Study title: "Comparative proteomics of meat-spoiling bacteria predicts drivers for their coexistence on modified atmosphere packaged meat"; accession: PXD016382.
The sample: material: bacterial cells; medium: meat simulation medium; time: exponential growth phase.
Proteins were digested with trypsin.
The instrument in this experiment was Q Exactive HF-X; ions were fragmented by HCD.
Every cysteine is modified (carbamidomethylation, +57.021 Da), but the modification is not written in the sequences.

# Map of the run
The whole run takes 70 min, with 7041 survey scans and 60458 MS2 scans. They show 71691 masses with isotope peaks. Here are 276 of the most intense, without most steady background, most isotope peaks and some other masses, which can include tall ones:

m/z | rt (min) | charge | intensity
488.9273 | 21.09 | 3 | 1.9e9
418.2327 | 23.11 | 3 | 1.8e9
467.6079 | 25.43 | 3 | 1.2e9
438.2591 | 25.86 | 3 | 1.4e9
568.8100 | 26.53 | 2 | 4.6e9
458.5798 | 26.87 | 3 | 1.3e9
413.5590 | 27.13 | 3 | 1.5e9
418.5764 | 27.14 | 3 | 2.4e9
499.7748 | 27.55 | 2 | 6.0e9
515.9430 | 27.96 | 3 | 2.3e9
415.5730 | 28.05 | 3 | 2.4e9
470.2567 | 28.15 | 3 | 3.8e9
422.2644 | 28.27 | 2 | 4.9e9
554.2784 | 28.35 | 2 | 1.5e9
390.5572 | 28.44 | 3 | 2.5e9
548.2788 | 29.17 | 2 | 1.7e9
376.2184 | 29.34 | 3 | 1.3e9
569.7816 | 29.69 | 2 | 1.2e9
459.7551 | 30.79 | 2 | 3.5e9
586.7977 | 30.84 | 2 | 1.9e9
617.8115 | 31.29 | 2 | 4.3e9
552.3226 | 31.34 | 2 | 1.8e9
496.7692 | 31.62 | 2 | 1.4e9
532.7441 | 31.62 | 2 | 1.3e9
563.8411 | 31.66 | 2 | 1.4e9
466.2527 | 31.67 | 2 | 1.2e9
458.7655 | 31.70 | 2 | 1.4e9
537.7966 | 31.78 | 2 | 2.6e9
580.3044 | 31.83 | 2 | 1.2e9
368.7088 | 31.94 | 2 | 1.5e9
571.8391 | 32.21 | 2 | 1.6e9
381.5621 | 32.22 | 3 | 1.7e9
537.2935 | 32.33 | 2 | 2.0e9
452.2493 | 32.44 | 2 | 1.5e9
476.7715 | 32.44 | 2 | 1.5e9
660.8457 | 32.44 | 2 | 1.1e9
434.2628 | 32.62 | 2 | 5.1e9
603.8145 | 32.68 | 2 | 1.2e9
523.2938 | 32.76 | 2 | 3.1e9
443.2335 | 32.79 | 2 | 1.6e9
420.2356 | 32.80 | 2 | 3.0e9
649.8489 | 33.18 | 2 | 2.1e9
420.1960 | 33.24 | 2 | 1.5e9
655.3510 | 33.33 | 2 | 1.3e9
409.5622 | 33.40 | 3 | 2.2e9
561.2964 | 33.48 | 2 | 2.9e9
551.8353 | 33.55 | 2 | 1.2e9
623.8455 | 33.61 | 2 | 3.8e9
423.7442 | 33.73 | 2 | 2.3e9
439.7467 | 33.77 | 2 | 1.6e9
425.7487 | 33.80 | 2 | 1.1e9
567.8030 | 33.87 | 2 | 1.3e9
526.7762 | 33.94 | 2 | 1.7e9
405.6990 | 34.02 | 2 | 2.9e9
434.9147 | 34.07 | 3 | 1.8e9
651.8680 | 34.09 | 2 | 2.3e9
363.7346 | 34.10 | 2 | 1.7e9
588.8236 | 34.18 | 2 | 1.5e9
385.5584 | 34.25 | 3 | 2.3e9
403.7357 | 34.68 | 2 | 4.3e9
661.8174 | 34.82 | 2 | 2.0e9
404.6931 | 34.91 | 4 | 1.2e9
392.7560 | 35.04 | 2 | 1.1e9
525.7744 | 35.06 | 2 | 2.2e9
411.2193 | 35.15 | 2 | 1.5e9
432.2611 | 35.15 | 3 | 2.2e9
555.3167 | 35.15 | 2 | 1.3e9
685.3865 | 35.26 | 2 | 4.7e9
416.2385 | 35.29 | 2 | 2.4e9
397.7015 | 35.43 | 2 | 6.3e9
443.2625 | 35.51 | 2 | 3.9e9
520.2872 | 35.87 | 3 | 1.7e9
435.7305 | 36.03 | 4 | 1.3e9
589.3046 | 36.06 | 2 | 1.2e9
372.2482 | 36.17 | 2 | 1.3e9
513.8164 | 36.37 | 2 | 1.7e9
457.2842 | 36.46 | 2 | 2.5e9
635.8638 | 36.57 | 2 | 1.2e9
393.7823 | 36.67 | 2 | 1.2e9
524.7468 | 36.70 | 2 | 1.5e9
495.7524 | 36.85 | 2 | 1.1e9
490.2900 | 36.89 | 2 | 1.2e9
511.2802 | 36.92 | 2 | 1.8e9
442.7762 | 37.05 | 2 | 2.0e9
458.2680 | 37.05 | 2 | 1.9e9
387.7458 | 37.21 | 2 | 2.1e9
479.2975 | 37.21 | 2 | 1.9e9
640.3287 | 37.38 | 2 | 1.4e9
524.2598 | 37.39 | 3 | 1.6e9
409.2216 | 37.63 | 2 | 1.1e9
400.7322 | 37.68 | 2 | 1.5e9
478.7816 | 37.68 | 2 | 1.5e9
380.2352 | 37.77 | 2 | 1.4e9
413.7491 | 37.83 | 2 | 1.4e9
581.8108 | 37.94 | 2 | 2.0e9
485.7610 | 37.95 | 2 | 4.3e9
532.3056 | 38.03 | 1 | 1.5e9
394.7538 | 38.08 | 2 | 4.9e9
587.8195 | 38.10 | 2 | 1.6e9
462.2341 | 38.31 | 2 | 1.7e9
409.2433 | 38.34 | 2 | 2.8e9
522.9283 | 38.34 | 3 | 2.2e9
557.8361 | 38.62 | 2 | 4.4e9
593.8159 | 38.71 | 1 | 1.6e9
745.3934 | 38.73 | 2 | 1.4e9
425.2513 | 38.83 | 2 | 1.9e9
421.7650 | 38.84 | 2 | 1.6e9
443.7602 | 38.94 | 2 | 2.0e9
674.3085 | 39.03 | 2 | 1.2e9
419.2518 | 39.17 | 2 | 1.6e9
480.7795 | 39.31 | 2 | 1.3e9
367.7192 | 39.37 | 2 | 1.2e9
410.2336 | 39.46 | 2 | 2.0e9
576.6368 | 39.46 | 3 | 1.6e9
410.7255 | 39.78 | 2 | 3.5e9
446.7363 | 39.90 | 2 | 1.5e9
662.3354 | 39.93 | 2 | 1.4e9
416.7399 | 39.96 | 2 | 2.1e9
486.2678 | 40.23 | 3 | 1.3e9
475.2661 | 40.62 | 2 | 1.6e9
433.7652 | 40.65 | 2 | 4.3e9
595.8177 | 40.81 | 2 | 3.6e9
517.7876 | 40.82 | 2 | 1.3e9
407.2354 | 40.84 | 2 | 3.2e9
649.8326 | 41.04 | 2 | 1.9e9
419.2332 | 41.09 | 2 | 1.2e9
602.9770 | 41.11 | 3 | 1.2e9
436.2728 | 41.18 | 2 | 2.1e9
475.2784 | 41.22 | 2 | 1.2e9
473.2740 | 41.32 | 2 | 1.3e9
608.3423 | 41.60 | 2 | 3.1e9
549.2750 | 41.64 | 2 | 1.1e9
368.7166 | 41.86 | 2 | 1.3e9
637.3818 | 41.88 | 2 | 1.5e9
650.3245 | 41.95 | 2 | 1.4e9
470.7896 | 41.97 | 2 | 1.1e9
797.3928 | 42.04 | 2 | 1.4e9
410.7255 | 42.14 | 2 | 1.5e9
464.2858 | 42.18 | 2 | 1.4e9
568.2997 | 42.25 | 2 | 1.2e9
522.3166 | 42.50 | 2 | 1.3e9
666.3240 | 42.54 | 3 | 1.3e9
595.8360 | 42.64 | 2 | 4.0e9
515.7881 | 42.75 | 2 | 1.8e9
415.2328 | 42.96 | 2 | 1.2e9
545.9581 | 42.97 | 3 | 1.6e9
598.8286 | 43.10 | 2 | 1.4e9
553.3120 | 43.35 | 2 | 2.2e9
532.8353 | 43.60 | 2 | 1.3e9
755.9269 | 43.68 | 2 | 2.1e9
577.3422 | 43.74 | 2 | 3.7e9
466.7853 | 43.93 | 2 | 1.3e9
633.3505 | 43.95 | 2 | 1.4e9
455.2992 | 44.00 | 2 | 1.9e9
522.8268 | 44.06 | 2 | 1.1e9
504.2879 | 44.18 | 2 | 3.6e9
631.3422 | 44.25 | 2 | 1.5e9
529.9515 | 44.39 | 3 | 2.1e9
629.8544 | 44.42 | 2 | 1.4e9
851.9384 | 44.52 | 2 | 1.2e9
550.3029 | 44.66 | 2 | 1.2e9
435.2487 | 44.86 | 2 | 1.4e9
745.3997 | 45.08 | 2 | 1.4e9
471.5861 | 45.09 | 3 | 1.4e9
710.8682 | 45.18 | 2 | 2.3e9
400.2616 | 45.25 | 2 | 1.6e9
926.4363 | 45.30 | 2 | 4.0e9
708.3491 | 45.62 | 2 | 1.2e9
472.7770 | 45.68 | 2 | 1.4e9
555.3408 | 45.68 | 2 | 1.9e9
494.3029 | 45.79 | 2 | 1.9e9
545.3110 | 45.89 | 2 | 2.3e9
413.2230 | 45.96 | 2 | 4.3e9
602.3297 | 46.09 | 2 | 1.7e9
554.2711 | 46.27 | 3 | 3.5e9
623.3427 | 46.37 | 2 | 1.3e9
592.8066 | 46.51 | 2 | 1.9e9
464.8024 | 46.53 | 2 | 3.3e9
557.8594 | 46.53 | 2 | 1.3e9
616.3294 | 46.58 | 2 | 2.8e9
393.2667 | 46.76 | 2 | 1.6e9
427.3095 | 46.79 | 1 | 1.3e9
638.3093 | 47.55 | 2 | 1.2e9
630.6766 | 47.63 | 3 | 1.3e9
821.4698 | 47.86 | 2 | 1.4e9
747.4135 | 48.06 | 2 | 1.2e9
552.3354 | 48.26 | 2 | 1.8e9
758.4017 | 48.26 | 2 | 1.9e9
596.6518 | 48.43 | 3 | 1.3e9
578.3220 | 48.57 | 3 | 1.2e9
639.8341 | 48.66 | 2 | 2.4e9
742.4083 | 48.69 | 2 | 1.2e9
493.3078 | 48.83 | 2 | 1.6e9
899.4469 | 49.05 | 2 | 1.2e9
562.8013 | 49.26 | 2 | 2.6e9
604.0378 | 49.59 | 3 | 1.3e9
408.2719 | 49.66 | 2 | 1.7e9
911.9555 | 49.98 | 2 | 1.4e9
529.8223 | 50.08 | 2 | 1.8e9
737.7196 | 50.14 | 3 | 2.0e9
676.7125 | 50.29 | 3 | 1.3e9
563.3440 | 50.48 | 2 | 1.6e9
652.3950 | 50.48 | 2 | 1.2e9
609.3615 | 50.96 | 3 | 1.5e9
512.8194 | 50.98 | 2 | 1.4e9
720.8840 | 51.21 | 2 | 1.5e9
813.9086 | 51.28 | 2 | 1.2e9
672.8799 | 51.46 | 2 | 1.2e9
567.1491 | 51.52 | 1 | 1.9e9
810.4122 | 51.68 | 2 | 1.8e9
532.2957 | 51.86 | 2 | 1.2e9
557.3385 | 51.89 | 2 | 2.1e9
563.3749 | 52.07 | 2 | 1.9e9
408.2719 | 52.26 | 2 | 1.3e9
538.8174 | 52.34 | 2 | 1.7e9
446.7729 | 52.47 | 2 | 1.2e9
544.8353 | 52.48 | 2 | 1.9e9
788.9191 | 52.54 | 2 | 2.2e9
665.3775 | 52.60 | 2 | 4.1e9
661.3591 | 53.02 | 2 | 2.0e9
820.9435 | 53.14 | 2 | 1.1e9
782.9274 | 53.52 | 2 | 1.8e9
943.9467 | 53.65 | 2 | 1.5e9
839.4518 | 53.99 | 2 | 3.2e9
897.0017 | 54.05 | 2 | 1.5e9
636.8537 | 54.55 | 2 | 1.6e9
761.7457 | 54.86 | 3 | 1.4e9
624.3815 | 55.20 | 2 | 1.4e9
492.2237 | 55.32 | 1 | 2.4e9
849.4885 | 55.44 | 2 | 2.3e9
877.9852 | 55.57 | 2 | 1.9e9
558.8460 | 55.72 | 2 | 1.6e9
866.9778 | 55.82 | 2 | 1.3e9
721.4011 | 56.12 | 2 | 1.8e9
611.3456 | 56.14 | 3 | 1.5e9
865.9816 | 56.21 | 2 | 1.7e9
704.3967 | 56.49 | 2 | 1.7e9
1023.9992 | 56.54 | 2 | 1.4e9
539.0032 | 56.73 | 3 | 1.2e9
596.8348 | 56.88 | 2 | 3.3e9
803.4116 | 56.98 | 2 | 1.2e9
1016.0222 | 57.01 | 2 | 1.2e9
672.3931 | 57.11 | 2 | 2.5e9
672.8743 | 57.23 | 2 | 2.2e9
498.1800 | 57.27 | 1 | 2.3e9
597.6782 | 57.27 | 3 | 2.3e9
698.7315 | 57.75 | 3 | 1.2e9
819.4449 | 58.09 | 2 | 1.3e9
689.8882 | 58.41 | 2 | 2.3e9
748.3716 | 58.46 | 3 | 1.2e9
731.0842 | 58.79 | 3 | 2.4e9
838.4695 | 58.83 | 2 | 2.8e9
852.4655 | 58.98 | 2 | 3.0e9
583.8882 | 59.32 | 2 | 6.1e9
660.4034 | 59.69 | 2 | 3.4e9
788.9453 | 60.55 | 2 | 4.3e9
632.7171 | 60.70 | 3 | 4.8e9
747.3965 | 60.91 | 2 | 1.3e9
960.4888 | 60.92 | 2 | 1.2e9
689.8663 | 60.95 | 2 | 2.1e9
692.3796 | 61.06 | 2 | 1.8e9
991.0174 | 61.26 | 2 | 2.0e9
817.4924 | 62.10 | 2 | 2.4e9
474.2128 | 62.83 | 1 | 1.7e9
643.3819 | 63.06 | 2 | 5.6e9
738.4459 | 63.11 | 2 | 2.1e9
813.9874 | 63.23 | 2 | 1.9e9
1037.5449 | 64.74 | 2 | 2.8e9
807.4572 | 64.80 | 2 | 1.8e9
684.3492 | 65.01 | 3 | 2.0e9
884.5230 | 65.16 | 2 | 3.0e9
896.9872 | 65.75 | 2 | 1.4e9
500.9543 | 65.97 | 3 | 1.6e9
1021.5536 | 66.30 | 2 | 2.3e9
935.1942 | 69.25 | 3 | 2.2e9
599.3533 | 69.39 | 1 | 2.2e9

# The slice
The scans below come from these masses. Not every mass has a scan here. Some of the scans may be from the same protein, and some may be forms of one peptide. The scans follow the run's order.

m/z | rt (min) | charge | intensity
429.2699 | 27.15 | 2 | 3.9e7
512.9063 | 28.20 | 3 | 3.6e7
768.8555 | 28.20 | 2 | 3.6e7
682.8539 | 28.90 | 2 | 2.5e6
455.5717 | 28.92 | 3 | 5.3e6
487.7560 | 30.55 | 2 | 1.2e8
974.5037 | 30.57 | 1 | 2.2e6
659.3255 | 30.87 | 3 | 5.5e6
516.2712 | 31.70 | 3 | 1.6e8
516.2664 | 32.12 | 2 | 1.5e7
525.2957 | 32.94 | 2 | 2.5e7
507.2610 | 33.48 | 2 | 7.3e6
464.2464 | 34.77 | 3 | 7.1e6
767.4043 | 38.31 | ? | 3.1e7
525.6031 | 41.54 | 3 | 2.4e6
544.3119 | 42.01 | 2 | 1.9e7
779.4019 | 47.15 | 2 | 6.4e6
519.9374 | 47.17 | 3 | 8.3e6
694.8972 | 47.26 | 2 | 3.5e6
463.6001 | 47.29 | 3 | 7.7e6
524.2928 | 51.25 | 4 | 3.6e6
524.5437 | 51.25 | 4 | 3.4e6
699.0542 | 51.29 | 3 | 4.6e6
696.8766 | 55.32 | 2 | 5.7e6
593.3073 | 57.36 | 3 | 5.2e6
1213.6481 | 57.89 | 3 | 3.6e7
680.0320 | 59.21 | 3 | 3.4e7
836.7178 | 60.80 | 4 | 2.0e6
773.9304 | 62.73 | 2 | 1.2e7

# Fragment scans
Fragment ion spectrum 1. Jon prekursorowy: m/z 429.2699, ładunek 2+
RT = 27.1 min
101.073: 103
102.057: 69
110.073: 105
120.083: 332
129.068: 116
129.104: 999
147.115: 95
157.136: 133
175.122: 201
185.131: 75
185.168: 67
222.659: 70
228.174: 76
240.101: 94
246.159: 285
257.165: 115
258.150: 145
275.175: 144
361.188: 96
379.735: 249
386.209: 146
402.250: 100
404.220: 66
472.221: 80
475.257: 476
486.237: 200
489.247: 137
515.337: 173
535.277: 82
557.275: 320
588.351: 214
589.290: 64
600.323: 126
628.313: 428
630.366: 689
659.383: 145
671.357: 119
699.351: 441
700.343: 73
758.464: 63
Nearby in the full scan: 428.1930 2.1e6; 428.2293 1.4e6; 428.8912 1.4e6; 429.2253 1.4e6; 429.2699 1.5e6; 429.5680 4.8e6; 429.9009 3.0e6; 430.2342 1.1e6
Suggested sequence: VKDLAGVR
Conf.: very strong, 99%
Next best: none
Fragment matches:
175.122,y1
402.250,y4
515.337,y5
630.366,y6
758.464,y7
379.735,y7^2+
228.174,b2
257.165,y2-17
Looks chimeric with: AREEAAALAEQK (3+), giving y1 147.115, y2 275.175, y3 404.220, y4 475.257, b4 486.237, b5 557.275, b6 628.313, y6 659.383, b7 699.351

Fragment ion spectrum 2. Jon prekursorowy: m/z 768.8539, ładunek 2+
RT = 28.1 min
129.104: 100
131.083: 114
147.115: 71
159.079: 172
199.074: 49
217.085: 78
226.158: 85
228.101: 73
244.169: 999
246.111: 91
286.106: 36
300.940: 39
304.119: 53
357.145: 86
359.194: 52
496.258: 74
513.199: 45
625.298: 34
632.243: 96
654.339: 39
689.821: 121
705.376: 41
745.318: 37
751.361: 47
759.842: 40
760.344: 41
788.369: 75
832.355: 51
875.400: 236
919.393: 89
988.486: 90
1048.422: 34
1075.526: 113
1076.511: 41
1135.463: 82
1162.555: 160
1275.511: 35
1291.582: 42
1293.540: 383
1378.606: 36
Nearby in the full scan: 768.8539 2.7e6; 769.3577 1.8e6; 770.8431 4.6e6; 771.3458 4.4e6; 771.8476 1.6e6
Suggested sequence: SASESSLSYEHDPK
Conf.: very strong, 99%
Next best: none
Fragment matches:
147.115,y1
244.169,y2
359.194,y3
496.258,y4
625.298,y5
788.369,y6
875.400,y7
988.486,y8
1075.526,y9
1162.555,y10
689.821,y12^2+
159.079,b2
246.111,b3
1293.540,b12
129.104,y1-18
226.158,y2-18
228.101,b3-18
357.145,b4-18
131.083,a2
759.842,p-18^2+
760.344,p-17^2+
199.074,internal-SE-18
217.085,internal-SE
286.106,internal-SES-18
304.119,internal-SES

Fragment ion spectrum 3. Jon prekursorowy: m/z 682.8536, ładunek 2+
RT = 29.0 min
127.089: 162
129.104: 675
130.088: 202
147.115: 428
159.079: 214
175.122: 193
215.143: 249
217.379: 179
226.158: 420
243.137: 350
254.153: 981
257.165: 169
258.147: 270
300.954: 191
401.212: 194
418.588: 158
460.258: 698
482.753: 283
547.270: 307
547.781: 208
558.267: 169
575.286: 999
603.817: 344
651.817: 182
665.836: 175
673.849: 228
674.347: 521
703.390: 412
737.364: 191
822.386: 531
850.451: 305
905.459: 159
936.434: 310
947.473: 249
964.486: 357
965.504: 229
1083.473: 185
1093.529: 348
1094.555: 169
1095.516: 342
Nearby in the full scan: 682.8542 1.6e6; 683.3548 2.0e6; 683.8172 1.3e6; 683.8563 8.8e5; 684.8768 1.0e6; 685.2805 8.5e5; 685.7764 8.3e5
Suggested sequence: GTLENFKN(+0.98)GQQK
Conf.: very strong, 99%
Next best: none
Fragment matches:
147.115,y1
460.258,y4
575.286,y5
703.390,y6
850.451,y7
964.486,y8
482.753,y8^2+
1093.529,y9
547.270,y9^2+
603.817,y10^2+
159.079,b2
401.212,b4
905.459,b8
129.104,y1-18
130.088,y1-17
257.165,y2-18
258.147,y2-17
947.473,y8-17
254.153,b3-18
673.849,p-18^2+
674.347,p-17^2+
215.143,internal-TL
243.137,internal-LE

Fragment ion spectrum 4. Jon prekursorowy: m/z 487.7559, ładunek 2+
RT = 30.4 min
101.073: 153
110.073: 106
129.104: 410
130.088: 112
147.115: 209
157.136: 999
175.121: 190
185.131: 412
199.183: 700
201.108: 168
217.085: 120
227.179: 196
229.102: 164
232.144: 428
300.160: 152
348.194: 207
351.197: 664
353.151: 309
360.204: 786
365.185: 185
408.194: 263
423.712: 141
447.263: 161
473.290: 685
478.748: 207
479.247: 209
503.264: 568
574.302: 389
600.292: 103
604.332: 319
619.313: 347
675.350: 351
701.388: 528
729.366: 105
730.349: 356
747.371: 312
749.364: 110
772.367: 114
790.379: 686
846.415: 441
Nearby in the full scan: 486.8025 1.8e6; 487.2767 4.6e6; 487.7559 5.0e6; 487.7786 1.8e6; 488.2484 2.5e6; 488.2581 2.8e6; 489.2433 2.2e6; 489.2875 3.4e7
Suggested sequence: ALDTAGVDGR
Conf.: very strong, 99%
Next best: none
Fragment matches:
175.121,y1
232.144,y2
503.264,y5
574.302,y6
675.350,y7
790.379,y8
185.131,b2
300.160,b3
772.367,y8-18
157.136,a2
478.748,p-18^2+
479.247,p-17^2+

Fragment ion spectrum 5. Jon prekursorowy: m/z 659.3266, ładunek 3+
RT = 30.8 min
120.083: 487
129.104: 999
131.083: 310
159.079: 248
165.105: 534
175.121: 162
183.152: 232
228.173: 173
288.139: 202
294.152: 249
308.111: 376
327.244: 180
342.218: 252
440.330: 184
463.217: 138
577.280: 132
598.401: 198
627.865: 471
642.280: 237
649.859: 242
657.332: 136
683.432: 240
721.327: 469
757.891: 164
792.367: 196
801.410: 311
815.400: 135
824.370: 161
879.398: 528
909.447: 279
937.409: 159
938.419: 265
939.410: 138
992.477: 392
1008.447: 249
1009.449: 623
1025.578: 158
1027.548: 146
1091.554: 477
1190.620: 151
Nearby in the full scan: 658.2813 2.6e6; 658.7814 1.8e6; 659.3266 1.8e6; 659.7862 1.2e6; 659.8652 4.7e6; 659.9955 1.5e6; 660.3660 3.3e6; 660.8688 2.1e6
Relative to scan 2, this peptide measures about 439.26 Da heavier. Shared peaks include scan 2's b2. Moved by the same mass, divided by the ion's charge: scan 2's y2 to 683.432 (y6 here), y12^2+ to 909.447 (y16^2+ here).
Suggested sequence: SASESSLSYEHDPKSPVR
Conf.: strong, 90%
Next best: none
Fragment matches:
175.121,y1
683.432,y6
342.218,y6^2+
757.891,y13^2+
801.410,y14^2+
909.447,y16^2+
159.079,b2
131.083,a2
Looks chimeric with: KVVISAPASGDM(+15.99)K (2+), giving b2 228.173, y2 294.152, b3 327.244, b4 440.330, b6 598.401, y7 721.327, y8 792.367, y9 879.398, b11 1025.578, y11 1091.554, y12 1190.620

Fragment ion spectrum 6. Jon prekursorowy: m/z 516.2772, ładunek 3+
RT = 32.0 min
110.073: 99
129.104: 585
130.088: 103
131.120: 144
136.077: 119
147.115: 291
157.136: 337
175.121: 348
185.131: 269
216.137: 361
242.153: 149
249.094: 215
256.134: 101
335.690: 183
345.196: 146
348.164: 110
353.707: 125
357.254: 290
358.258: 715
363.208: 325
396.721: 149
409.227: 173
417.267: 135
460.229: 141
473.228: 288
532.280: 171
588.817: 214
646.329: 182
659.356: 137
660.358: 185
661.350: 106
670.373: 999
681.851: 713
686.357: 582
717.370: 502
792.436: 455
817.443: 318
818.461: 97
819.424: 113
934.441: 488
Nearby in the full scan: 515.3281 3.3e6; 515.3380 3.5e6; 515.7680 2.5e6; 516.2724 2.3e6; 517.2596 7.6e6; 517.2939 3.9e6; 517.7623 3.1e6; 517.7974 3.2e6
Suggested sequence: LAADIYRPDDNKR
Conf.: very strong, 99%
Next best: none
Fragment matches:
175.121,y1
417.267,y3
532.280,y8^2+
588.817,y9^2+
646.329,y10^2+
681.851,y11^2+
717.370,y12^2+
185.131,b2
157.136,a2
136.077,imm Y

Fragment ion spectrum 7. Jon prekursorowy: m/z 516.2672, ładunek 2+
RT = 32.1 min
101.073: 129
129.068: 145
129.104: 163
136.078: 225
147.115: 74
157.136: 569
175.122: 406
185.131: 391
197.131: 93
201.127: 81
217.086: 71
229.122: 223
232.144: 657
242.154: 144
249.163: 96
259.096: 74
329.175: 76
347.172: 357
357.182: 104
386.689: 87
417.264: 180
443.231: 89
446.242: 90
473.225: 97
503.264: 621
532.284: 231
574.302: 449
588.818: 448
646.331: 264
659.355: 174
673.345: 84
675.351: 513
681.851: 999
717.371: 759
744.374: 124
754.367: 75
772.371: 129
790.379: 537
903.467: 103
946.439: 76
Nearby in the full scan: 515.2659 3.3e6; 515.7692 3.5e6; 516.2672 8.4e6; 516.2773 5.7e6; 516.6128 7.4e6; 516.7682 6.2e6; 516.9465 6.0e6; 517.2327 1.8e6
Relative to scan 4, this peptide measures about 57.02 Da heavier. Shared peaks include that scan's y1, y2, y5, y6, y7 and y8. Moved by the same mass: scan 4's b2 to 242.154 (b3 here), b3 to 357.182 (b4 here).
Suggested sequence: GALDTAGVDGR
Conf.: very strong, 99%
Next best: none
Fragment matches:
175.122,y1
232.144,y2
347.172,y3
446.242,y4
503.264,y5
574.302,y6
675.351,y7
790.379,y8
903.467,y9
129.068,b2
242.154,b3
357.182,b4
329.175,y7-18^2+
772.371,y8-18
386.689,y8-18^2+
443.231,y9-18^2+
101.073,a2
157.136,internal-AL-28
185.131,internal-AL
201.127,internal-LD-28
217.086,internal-DT
229.122,internal-LD

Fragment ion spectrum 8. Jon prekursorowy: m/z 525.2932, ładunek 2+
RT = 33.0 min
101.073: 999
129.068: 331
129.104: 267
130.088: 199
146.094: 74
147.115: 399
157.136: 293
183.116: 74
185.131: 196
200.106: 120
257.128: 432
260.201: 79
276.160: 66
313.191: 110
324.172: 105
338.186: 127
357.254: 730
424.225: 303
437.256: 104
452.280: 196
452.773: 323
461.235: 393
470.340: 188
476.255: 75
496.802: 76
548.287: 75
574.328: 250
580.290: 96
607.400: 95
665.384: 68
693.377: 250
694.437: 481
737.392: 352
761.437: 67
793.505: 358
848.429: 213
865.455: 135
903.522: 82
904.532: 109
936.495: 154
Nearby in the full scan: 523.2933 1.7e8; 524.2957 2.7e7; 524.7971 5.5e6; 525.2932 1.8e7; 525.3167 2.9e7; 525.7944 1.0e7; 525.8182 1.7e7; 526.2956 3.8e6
Suggested sequence: LAQYIGQEK
Conf.: very strong, 99%
Next best: none
Fragment matches:
147.115,y1
276.160,y2
574.328,y5
737.392,y6
865.455,y7
936.495,y8
185.131,b2
313.191,b3
476.255,b4
129.104,y1-18
130.088,y1-17
848.429,y7-17
424.225,y7-18^2+
157.136,a2
101.073,imm Q
Looks chimeric with: GAQVSHLPLK (2+), giving b2 129.068, b3 257.128, y2 260.201, y3 357.254, y4 470.340, b6 580.290, y5 607.400, b7 693.377, y6 694.437, y7 793.505, b9 903.522

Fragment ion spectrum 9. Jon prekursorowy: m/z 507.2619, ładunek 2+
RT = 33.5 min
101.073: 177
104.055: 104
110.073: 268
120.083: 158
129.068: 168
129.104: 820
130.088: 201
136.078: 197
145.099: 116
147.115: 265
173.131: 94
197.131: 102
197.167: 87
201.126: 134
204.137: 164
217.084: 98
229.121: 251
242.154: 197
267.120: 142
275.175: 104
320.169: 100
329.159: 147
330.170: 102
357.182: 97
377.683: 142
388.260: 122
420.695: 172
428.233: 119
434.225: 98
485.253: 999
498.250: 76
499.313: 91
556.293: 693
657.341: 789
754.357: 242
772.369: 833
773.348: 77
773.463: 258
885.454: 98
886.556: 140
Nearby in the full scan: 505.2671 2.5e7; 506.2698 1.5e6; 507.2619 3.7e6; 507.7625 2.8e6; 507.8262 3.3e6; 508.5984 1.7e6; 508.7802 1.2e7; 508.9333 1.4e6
Against scan 7, this peptide measures about 18.01 Da lighter. Recurring here: that scan's b2, b3 and b4. Shifted by that mass: scan 7's y3 to 329.159, y4 to 428.233, y5 to 485.253, y6 to 556.293, y7 to 657.341.
Suggested sequence: GALDTAGVD(-18.01)GR
Conf.: strong, 85%
Next best: none
Fragment matches:
329.159,y3
428.233,y4
485.253,y5
556.293,y6
657.341,y7
772.369,y8
885.454,y9
129.068,b2
242.154,b3
357.182,b4
320.169,y7-18^2+
754.357,y8-18
377.683,y8-18^2+
434.225,y9-18^2+
101.073,a2
498.250,p-18^2+
201.126,internal-LD-28
217.084,internal-DT
229.121,internal-LD
330.170,internal-LDT

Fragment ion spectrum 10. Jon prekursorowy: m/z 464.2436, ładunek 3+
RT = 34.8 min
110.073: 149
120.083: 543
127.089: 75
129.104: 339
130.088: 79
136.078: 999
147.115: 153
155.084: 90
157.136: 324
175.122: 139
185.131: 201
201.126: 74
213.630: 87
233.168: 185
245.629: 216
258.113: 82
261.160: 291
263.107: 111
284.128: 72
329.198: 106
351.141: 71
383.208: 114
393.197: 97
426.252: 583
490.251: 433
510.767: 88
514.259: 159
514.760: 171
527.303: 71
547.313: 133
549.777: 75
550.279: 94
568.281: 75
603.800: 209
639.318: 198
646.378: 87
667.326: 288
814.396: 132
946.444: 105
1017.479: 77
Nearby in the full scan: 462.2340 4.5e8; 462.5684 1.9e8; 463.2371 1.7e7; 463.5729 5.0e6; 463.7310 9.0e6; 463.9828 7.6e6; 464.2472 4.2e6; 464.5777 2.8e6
Against scan 6, the neutral mass is about 156.10 Da lighter. Shared peaks include that scan's b2. Moved by the same mass, divided by the ion's charge: scan 6's y3 to 261.160 (y2 here), y9^2+ to 510.767 (y8^2+ here), y10^2+ to 568.281 (y9^2+ here), y11^2+ to 603.800 (y10^2+ here), y12^2+ to 639.318 (y11^2+ here).
Suggested sequence: LAADIYRPDDNK
Conf.: very strong, 99%
Next best: none
Fragment matches:
147.115,y1
261.160,y2
510.767,y8^2+
568.281,y9^2+
603.800,y10^2+
639.318,y11^2+
185.131,b2
129.104,y1-18
130.088,y1-17
157.136,a2
258.113,internal-AAD
136.078,imm Y

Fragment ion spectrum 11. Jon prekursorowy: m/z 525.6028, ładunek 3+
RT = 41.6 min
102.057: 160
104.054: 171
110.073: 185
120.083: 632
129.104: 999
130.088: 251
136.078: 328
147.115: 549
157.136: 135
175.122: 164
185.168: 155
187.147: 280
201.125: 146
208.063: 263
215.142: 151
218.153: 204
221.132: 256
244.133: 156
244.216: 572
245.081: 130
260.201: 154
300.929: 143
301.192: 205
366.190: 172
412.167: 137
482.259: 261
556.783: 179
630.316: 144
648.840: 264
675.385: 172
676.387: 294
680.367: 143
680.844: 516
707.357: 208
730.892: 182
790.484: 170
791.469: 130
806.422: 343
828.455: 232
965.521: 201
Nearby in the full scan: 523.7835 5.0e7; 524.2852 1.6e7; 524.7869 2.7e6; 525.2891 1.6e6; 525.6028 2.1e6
Suggested sequence: GGVTFM(+15.99)HGLEVEGPK at M+1
Conf.: very strong, 99%
Next best: none
Fragment matches:
147.115,y1
301.192,y3
828.455,y8
965.521,y9
556.783,y10^2+
630.316,y11^2+
680.844,y12^2+
129.104,y1-18
130.088,y1-17
648.840,y12-64^2+
102.057,imm E
104.054,imm M
110.073,imm H
120.083,imm F

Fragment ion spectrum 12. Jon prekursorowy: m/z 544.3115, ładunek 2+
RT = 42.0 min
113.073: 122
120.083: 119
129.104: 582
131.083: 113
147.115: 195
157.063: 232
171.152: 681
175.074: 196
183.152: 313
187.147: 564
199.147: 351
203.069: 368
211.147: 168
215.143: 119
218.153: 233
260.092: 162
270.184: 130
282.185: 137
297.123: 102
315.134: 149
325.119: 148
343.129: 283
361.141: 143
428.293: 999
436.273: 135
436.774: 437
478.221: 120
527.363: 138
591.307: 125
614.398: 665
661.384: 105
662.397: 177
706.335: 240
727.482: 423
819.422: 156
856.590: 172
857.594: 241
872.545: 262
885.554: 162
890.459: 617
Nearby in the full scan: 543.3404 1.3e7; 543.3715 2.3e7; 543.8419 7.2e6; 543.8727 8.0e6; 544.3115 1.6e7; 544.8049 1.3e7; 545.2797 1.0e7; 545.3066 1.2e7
Suggested sequence: SDGTISVPIAK
Conf.: very strong, 99%
Next best: none
Fragment matches:
147.115,y1
218.153,y2
428.293,y4
527.363,y5
614.398,y6
727.482,y7
885.554,y9
203.069,b2
260.092,b3
361.141,b4
129.104,y1-18
343.129,b4-18
175.074,a2
282.185,internal-PIA
Looks chimeric with: VVAIDISDEK (2+), giving b2 199.147, b3 270.184, y4 478.221, y5 591.307, y6 706.335, y7 819.422, y8 890.459

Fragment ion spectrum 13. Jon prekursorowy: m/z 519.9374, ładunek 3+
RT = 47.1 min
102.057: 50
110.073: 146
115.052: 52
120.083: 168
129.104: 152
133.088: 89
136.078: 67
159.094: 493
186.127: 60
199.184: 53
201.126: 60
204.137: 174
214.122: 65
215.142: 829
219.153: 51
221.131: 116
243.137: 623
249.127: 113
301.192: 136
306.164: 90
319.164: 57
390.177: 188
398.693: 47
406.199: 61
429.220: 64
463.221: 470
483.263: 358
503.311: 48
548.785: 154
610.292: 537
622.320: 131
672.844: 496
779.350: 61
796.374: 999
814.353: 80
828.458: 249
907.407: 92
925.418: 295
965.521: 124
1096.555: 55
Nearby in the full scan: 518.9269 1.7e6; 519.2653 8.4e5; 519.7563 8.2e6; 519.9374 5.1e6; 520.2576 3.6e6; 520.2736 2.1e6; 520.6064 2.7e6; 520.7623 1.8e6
Suggested sequence: GGVTFMHGLEVEGPK
Conf.: very strong, 98%
Next best: none
Fragment matches:
301.192,y3
828.458,y8
965.521,y9
483.263,y9^2+
1096.555,y10
548.785,y10^2+
622.320,y11^2+
672.844,y12^2+
115.052,b2
214.122,b3
129.104,y1-18
186.127,a3
102.057,imm E
110.073,imm H
120.083,imm F

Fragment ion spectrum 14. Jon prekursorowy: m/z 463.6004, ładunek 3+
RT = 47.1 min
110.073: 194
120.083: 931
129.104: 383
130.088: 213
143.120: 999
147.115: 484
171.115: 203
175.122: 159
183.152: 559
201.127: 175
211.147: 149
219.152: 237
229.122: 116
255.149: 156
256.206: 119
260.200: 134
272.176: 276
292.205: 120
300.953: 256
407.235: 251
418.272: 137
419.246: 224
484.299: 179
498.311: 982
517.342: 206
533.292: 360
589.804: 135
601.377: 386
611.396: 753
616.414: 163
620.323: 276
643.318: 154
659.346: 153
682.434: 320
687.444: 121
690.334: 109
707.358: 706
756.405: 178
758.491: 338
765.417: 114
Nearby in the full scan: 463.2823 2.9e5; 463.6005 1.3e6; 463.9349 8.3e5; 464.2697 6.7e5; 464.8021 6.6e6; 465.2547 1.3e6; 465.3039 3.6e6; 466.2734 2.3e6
Suggested sequence: LRLDIASSNFPR
Conf.: very strong, 99%
Next best: none
Fragment matches:
175.122,y1
272.176,y2
419.246,y3
533.292,y4
620.323,y5
707.358,y6
498.311,b4
611.396,b5
682.434,b6
255.149,y2-17
690.334,y6-17
201.127,internal-LD-28
229.122,internal-LD
120.083,imm F

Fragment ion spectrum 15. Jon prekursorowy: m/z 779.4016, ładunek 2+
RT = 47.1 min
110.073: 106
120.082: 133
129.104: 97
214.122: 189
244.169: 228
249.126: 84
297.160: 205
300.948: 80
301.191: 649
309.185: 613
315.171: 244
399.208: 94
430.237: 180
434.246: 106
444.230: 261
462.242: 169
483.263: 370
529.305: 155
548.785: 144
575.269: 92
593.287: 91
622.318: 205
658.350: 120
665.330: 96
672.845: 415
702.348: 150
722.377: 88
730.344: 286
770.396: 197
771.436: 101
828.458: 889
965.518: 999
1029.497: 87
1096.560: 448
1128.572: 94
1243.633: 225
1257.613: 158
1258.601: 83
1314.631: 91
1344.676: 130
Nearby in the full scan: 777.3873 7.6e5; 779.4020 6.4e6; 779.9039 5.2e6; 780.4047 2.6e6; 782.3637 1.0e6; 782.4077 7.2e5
The same neutral mass as scan 13, at another charge and at about the same time. Recurring here: that scan's y3, y8, y9, y9^2+, y10, y10^2+, y11^2+ and y12^2+.
Suggested sequence: GGVTFMHGLEVEGPK
Conf.: very strong, 99%
Next best: none
Fragment matches:
244.169,y2
301.191,y3
430.237,y4
529.305,y5
658.350,y6
771.436,y7
828.458,y8
965.518,y9
483.263,y9^2+
1096.560,y10
548.785,y10^2+
1243.633,y11
622.318,y11^2+
1344.676,y12
672.845,y12^2+
722.377,y13^2+
214.122,b3
315.171,b4
462.242,b5
593.287,b6
730.344,b7
1029.497,b10
1128.572,b11
1257.613,b12
1314.631,b13
129.104,y1-18
297.160,b4-18
444.230,b5-18
575.269,b6-18
434.246,a5
702.348,a7
770.396,p-18^2+
249.126,internal-TF
110.073,imm H
120.082,imm F

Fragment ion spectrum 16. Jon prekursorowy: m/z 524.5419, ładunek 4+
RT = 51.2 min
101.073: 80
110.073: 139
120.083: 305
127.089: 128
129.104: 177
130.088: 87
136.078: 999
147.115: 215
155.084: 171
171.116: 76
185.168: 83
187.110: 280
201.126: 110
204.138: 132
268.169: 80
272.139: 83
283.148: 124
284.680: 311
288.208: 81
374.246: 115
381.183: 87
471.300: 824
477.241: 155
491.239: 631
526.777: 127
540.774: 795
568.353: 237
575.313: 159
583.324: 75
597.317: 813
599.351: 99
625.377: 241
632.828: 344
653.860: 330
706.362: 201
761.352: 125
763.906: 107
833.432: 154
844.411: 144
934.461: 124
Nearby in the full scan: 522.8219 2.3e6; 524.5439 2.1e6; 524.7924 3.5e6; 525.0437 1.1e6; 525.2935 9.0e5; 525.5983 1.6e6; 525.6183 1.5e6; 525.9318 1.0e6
Suggested sequence: MRQEALDHVLLYGPPGLGK at M+1
Conf.: very strong, 99%
Next best: none
Fragment matches:
147.115,y1
204.138,y2
374.246,y4
471.300,y5
568.353,y6
284.680,y6^2+
625.377,y7
844.411,b7
491.239,b8^2+
540.774,b9^2+
597.317,b10^2+
653.860,b11^2+
763.906,b13^2+
129.104,y1-18
130.088,y1-17
187.110,y2-17
127.089,internal-GP-28
155.084,internal-GP
171.116,internal-GL
268.169,internal-PGL
101.073,imm Q
110.073,imm H
136.078,imm Y

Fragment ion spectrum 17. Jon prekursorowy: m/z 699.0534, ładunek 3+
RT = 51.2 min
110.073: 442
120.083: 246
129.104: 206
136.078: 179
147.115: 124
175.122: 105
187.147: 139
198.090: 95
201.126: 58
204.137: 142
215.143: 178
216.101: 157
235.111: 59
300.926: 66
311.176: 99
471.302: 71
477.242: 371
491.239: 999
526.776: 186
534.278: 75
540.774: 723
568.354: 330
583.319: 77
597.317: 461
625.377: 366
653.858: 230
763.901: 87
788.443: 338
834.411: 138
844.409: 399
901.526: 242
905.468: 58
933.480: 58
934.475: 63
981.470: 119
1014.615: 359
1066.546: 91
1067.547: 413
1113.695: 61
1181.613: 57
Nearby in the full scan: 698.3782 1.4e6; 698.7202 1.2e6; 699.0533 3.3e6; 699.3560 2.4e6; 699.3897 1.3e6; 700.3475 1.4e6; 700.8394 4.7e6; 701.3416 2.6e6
Suggested sequence: MRQEALDHVLLYGPPGLGK at M+1
Conf.: very strong, 99%
Next best: none
Fragment matches:
147.115,y1
204.137,y2
471.302,y5
568.354,y6
625.377,y7
788.443,y8
901.526,y9
1014.615,y10
844.409,b7
981.470,b8
491.239,b8^2+
540.774,b9^2+
597.317,b10^2+
653.858,b11^2+
763.901,b13^2+
129.104,y1-18
110.073,imm H
136.078,imm Y

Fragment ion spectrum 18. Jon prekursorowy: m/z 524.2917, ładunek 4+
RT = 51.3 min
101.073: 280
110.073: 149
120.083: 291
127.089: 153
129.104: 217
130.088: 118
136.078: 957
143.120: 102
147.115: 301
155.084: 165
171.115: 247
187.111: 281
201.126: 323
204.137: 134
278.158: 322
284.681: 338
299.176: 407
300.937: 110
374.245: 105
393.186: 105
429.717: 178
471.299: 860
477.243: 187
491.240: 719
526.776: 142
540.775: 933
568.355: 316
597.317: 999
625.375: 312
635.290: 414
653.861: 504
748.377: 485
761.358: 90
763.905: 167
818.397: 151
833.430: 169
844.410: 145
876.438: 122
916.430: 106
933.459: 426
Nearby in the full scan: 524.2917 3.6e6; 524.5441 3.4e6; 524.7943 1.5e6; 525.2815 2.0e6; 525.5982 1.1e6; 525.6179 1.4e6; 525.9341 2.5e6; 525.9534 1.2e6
Suggested sequence: MRQEALDHVLLYGPPGLGK
Conf.: very strong, 99%
Next best: none
Fragment matches:
147.115,y1
204.137,y2
374.245,y4
471.299,y5
568.355,y6
284.681,y6^2+
625.375,y7
844.410,b7
491.240,b8^2+
540.775,b9^2+
597.317,b10^2+
653.861,b11^2+
763.905,b13^2+
129.104,y1-18
130.088,y1-17
187.111,y2-17
127.089,internal-GP-28
143.120,internal-GL-28
155.084,internal-GP
171.115,internal-GL
101.073,imm Q
110.073,imm H
136.078,imm Y

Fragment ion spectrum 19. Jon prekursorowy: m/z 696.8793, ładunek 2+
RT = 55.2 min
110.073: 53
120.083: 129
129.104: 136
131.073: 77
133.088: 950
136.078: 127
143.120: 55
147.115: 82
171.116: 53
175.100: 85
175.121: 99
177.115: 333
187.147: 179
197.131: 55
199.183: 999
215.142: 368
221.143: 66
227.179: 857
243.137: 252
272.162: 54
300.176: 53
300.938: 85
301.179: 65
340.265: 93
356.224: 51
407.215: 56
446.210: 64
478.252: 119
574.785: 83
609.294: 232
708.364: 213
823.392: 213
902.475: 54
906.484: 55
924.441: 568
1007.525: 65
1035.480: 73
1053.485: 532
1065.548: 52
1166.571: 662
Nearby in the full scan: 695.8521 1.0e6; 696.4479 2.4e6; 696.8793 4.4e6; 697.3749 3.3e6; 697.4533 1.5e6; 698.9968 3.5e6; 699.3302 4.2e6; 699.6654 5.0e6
Suggested sequence: LIIETDVMATMR
Conf.: strong, 90%
Next best: none
Fragment matches:
175.121,y1
407.215,y3
478.252,y4
609.294,y5
708.364,y6
823.392,y7
924.441,y8
1053.485,y9
1166.571,y10
227.179,b2
340.265,b3
1035.480,y9-18
574.785,y10-18^2+
199.183,a2
215.142,internal-IE-28
243.137,internal-IE
356.224,internal-IIE

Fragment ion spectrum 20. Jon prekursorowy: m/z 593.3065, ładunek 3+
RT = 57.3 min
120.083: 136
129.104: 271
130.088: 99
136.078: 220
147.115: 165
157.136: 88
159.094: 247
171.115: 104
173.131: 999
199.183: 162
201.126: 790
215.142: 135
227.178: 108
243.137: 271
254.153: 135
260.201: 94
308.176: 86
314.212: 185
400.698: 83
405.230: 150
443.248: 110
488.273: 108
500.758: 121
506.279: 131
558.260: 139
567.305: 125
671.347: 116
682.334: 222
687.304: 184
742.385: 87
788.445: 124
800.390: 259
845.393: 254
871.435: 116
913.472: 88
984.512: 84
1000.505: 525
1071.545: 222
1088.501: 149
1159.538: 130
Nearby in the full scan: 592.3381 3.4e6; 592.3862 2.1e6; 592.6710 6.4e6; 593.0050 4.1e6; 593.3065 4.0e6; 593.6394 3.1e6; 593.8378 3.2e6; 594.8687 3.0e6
Suggested sequence: TPGLHIAGWYDCFLK
Conf.: very strong, 99%
Next best: none
Fragment matches:
147.115,y1
260.201,y2
567.305,y4
682.334,y5
845.393,y6
1088.501,y8
1159.538,y9
506.279,b5
129.104,y1-18
130.088,y1-17
488.273,b5-18
171.115,a2
308.176,internal-GLH
405.230,internal-PGLH
120.083,imm F
136.078,imm Y
159.094,imm W

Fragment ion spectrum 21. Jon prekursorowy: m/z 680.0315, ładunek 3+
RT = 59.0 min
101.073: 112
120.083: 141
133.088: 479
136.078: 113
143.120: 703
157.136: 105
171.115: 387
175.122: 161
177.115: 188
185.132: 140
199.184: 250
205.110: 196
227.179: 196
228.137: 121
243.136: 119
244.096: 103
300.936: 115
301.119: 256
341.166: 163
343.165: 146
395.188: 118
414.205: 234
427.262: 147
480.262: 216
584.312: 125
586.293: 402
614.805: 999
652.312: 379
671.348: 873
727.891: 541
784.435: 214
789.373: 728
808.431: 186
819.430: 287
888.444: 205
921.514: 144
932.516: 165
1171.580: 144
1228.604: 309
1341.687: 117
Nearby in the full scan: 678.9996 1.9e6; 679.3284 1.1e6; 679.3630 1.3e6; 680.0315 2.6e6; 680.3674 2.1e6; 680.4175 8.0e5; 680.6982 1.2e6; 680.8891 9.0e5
Suggested sequence: GLGDQLIIGPWVHGDFSAR
Conf.: very strong, 99%
Next best: none
Fragment matches:
175.122,y1
480.262,y4
652.312,y6
789.373,y7
395.188,y7^2+
888.444,y8
1171.580,y10
586.293,y10^2+
1228.604,y11
614.805,y11^2+
1341.687,y12
671.348,y12^2+
727.891,y13^2+
784.435,y14^2+
171.115,b2
228.137,b3
343.165,b4
584.312,b6
143.120,a2
199.184,internal-LI-28
227.179,internal-LI
244.096,internal-DQ
301.119,internal-GDQ
341.166,internal-GPW
414.205,internal-LGDQ
101.073,imm Q
120.083,imm F

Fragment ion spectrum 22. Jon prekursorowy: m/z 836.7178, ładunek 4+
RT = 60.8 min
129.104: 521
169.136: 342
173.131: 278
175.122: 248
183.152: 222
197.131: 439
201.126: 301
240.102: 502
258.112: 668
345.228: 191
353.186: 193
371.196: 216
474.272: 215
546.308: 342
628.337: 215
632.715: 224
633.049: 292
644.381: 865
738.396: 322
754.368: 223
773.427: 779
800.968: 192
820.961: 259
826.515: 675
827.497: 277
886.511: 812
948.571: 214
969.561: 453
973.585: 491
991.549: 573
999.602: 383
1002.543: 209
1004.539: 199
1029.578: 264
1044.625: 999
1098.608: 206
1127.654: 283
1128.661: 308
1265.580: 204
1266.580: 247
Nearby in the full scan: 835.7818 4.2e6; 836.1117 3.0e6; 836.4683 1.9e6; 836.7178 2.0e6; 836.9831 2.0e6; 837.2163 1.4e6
Suggested sequence: EQLPITSLKDTLSFETEALKEPLNVTGNVR at M+1
Conf.: strong, 90%
Next best: none
Fragment matches:
175.122,y1
546.308,y5
969.561,y9
1098.608,y10
820.961,y15^2+
1002.543,y18^2+
991.549,y27^3+
258.112,b2
371.196,b3
240.102,b2-18
353.186,b3-18

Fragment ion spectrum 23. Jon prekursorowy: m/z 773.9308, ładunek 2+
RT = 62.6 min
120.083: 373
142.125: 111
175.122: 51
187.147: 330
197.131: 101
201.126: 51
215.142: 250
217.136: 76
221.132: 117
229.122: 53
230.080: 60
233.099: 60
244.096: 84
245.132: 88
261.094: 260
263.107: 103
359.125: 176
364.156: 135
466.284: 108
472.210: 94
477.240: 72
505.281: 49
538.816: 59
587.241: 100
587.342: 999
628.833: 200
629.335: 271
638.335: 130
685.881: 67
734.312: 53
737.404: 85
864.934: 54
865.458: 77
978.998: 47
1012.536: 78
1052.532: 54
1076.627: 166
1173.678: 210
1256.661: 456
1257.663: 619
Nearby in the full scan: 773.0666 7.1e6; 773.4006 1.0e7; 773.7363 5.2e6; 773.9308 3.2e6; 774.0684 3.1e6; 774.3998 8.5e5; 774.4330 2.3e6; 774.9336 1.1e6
Suggested sequence: MELPPFTLIGATTR
Conf.: strong, 90%
Next best: none
Fragment matches:
175.122,y1
505.281,y5
1076.627,y10
538.816,y10^2+
1173.678,y11
587.342,y11^2+
261.094,b2
233.099,a2
120.083,imm F

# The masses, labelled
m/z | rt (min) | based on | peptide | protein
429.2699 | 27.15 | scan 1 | VKDLAGVR | rpsL
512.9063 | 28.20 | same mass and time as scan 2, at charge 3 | SASESSLSYEHDPK | Acyl esterase (A0A1D2M052)
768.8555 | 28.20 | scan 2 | SASESSLSYEHDPK | Acyl esterase (A0A1D2M052)
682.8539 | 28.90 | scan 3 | GTLENFKN(+0.98)GQQK | Acyl esterase (A0A1D2M052)
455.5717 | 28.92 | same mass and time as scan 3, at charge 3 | GTLENFKN(+0.98)GQQK | Acyl esterase (A0A1D2M052)
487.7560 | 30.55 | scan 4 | ALDTAGVDGR | rpsL
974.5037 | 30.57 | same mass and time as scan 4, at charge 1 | ALDTAGVDGR | rpsL
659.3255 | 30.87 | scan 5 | SASESSLSYEHDPKSPVR | Acyl esterase (A0A1D2M052)
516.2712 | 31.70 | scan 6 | LAADIYRPDDNKR | Acyl esterase (A0A1D2M052)
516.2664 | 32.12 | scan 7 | GALDTAGVDGR | rpsL
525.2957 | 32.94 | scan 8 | LAQYIGQEK | ruvB
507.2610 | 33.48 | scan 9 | GALDTAGVD(-18.01)GR | rpsL
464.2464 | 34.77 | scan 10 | LAADIYRPDDNK | Acyl esterase (A0A1D2M052)
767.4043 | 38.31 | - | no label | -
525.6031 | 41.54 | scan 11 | GGVTFM(+15.99)HGLEVEGPK at M+1 | Acyl esterase (A0A1D2M052)
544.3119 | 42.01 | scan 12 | SDGTISVPIAK | ruvB
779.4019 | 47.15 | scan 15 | GGVTFMHGLEVEGPK | Acyl esterase (A0A1D2M052)
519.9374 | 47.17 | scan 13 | GGVTFMHGLEVEGPK | Acyl esterase (A0A1D2M052)
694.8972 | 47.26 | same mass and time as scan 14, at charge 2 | LRLDIASSNFPR | Acyl esterase (A0A1D2M052)
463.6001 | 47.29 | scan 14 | LRLDIASSNFPR | Acyl esterase (A0A1D2M052)
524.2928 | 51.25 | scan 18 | MRQEALDHVLLYGPPGLGK | ruvB
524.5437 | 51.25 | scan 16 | MRQEALDHVLLYGPPGLGK at M+1 | ruvB
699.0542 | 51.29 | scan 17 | MRQEALDHVLLYGPPGLGK at M+1 | ruvB
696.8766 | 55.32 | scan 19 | LIIETDVMATMR | Acyl esterase (A0A1D2M052)
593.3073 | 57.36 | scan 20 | TPGLHIAGWYDCFLK | Acyl esterase (A0A1D2M052)
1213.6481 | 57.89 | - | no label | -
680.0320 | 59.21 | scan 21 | GLGDQLIIGPWVHGDFSAR | Acyl esterase (A0A1D2M052)
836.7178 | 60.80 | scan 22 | EQLPITSLKDTLSFETEALKEPLNVTGNVR at M+1 | Acyl esterase (A0A1D2M052)
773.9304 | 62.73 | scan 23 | MELPPFTLIGATTR | ruvB

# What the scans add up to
- Scans 1, 4, 7 and 9: 3 peptides of Small ribosomal subunit protein uS12 (rpsL, A0A1D2LJ93). These scans cover residues 100-107 and 113-123 of its 137 residues.
- Scans 2, 3, 5, 6, 10, 11, 13, 14, 15, 19, 20, 21 and 22: 11 peptides of Acyl esterase (CNY62_05980, A0A1D2M052). These scans cover residues 3-14, 19-31, 244-289, 364-381, 384-428 and 493-504 of its 545 residues.
- Scans 8, 12, 16, 17, 18 and 23: 4 peptides of Holliday junction branch migration complex subunit RuvB (ruvB, A0A1D2KC19). These scans cover residues 26-34, 48-66, 148-161 and 236-246 of its 331 residues.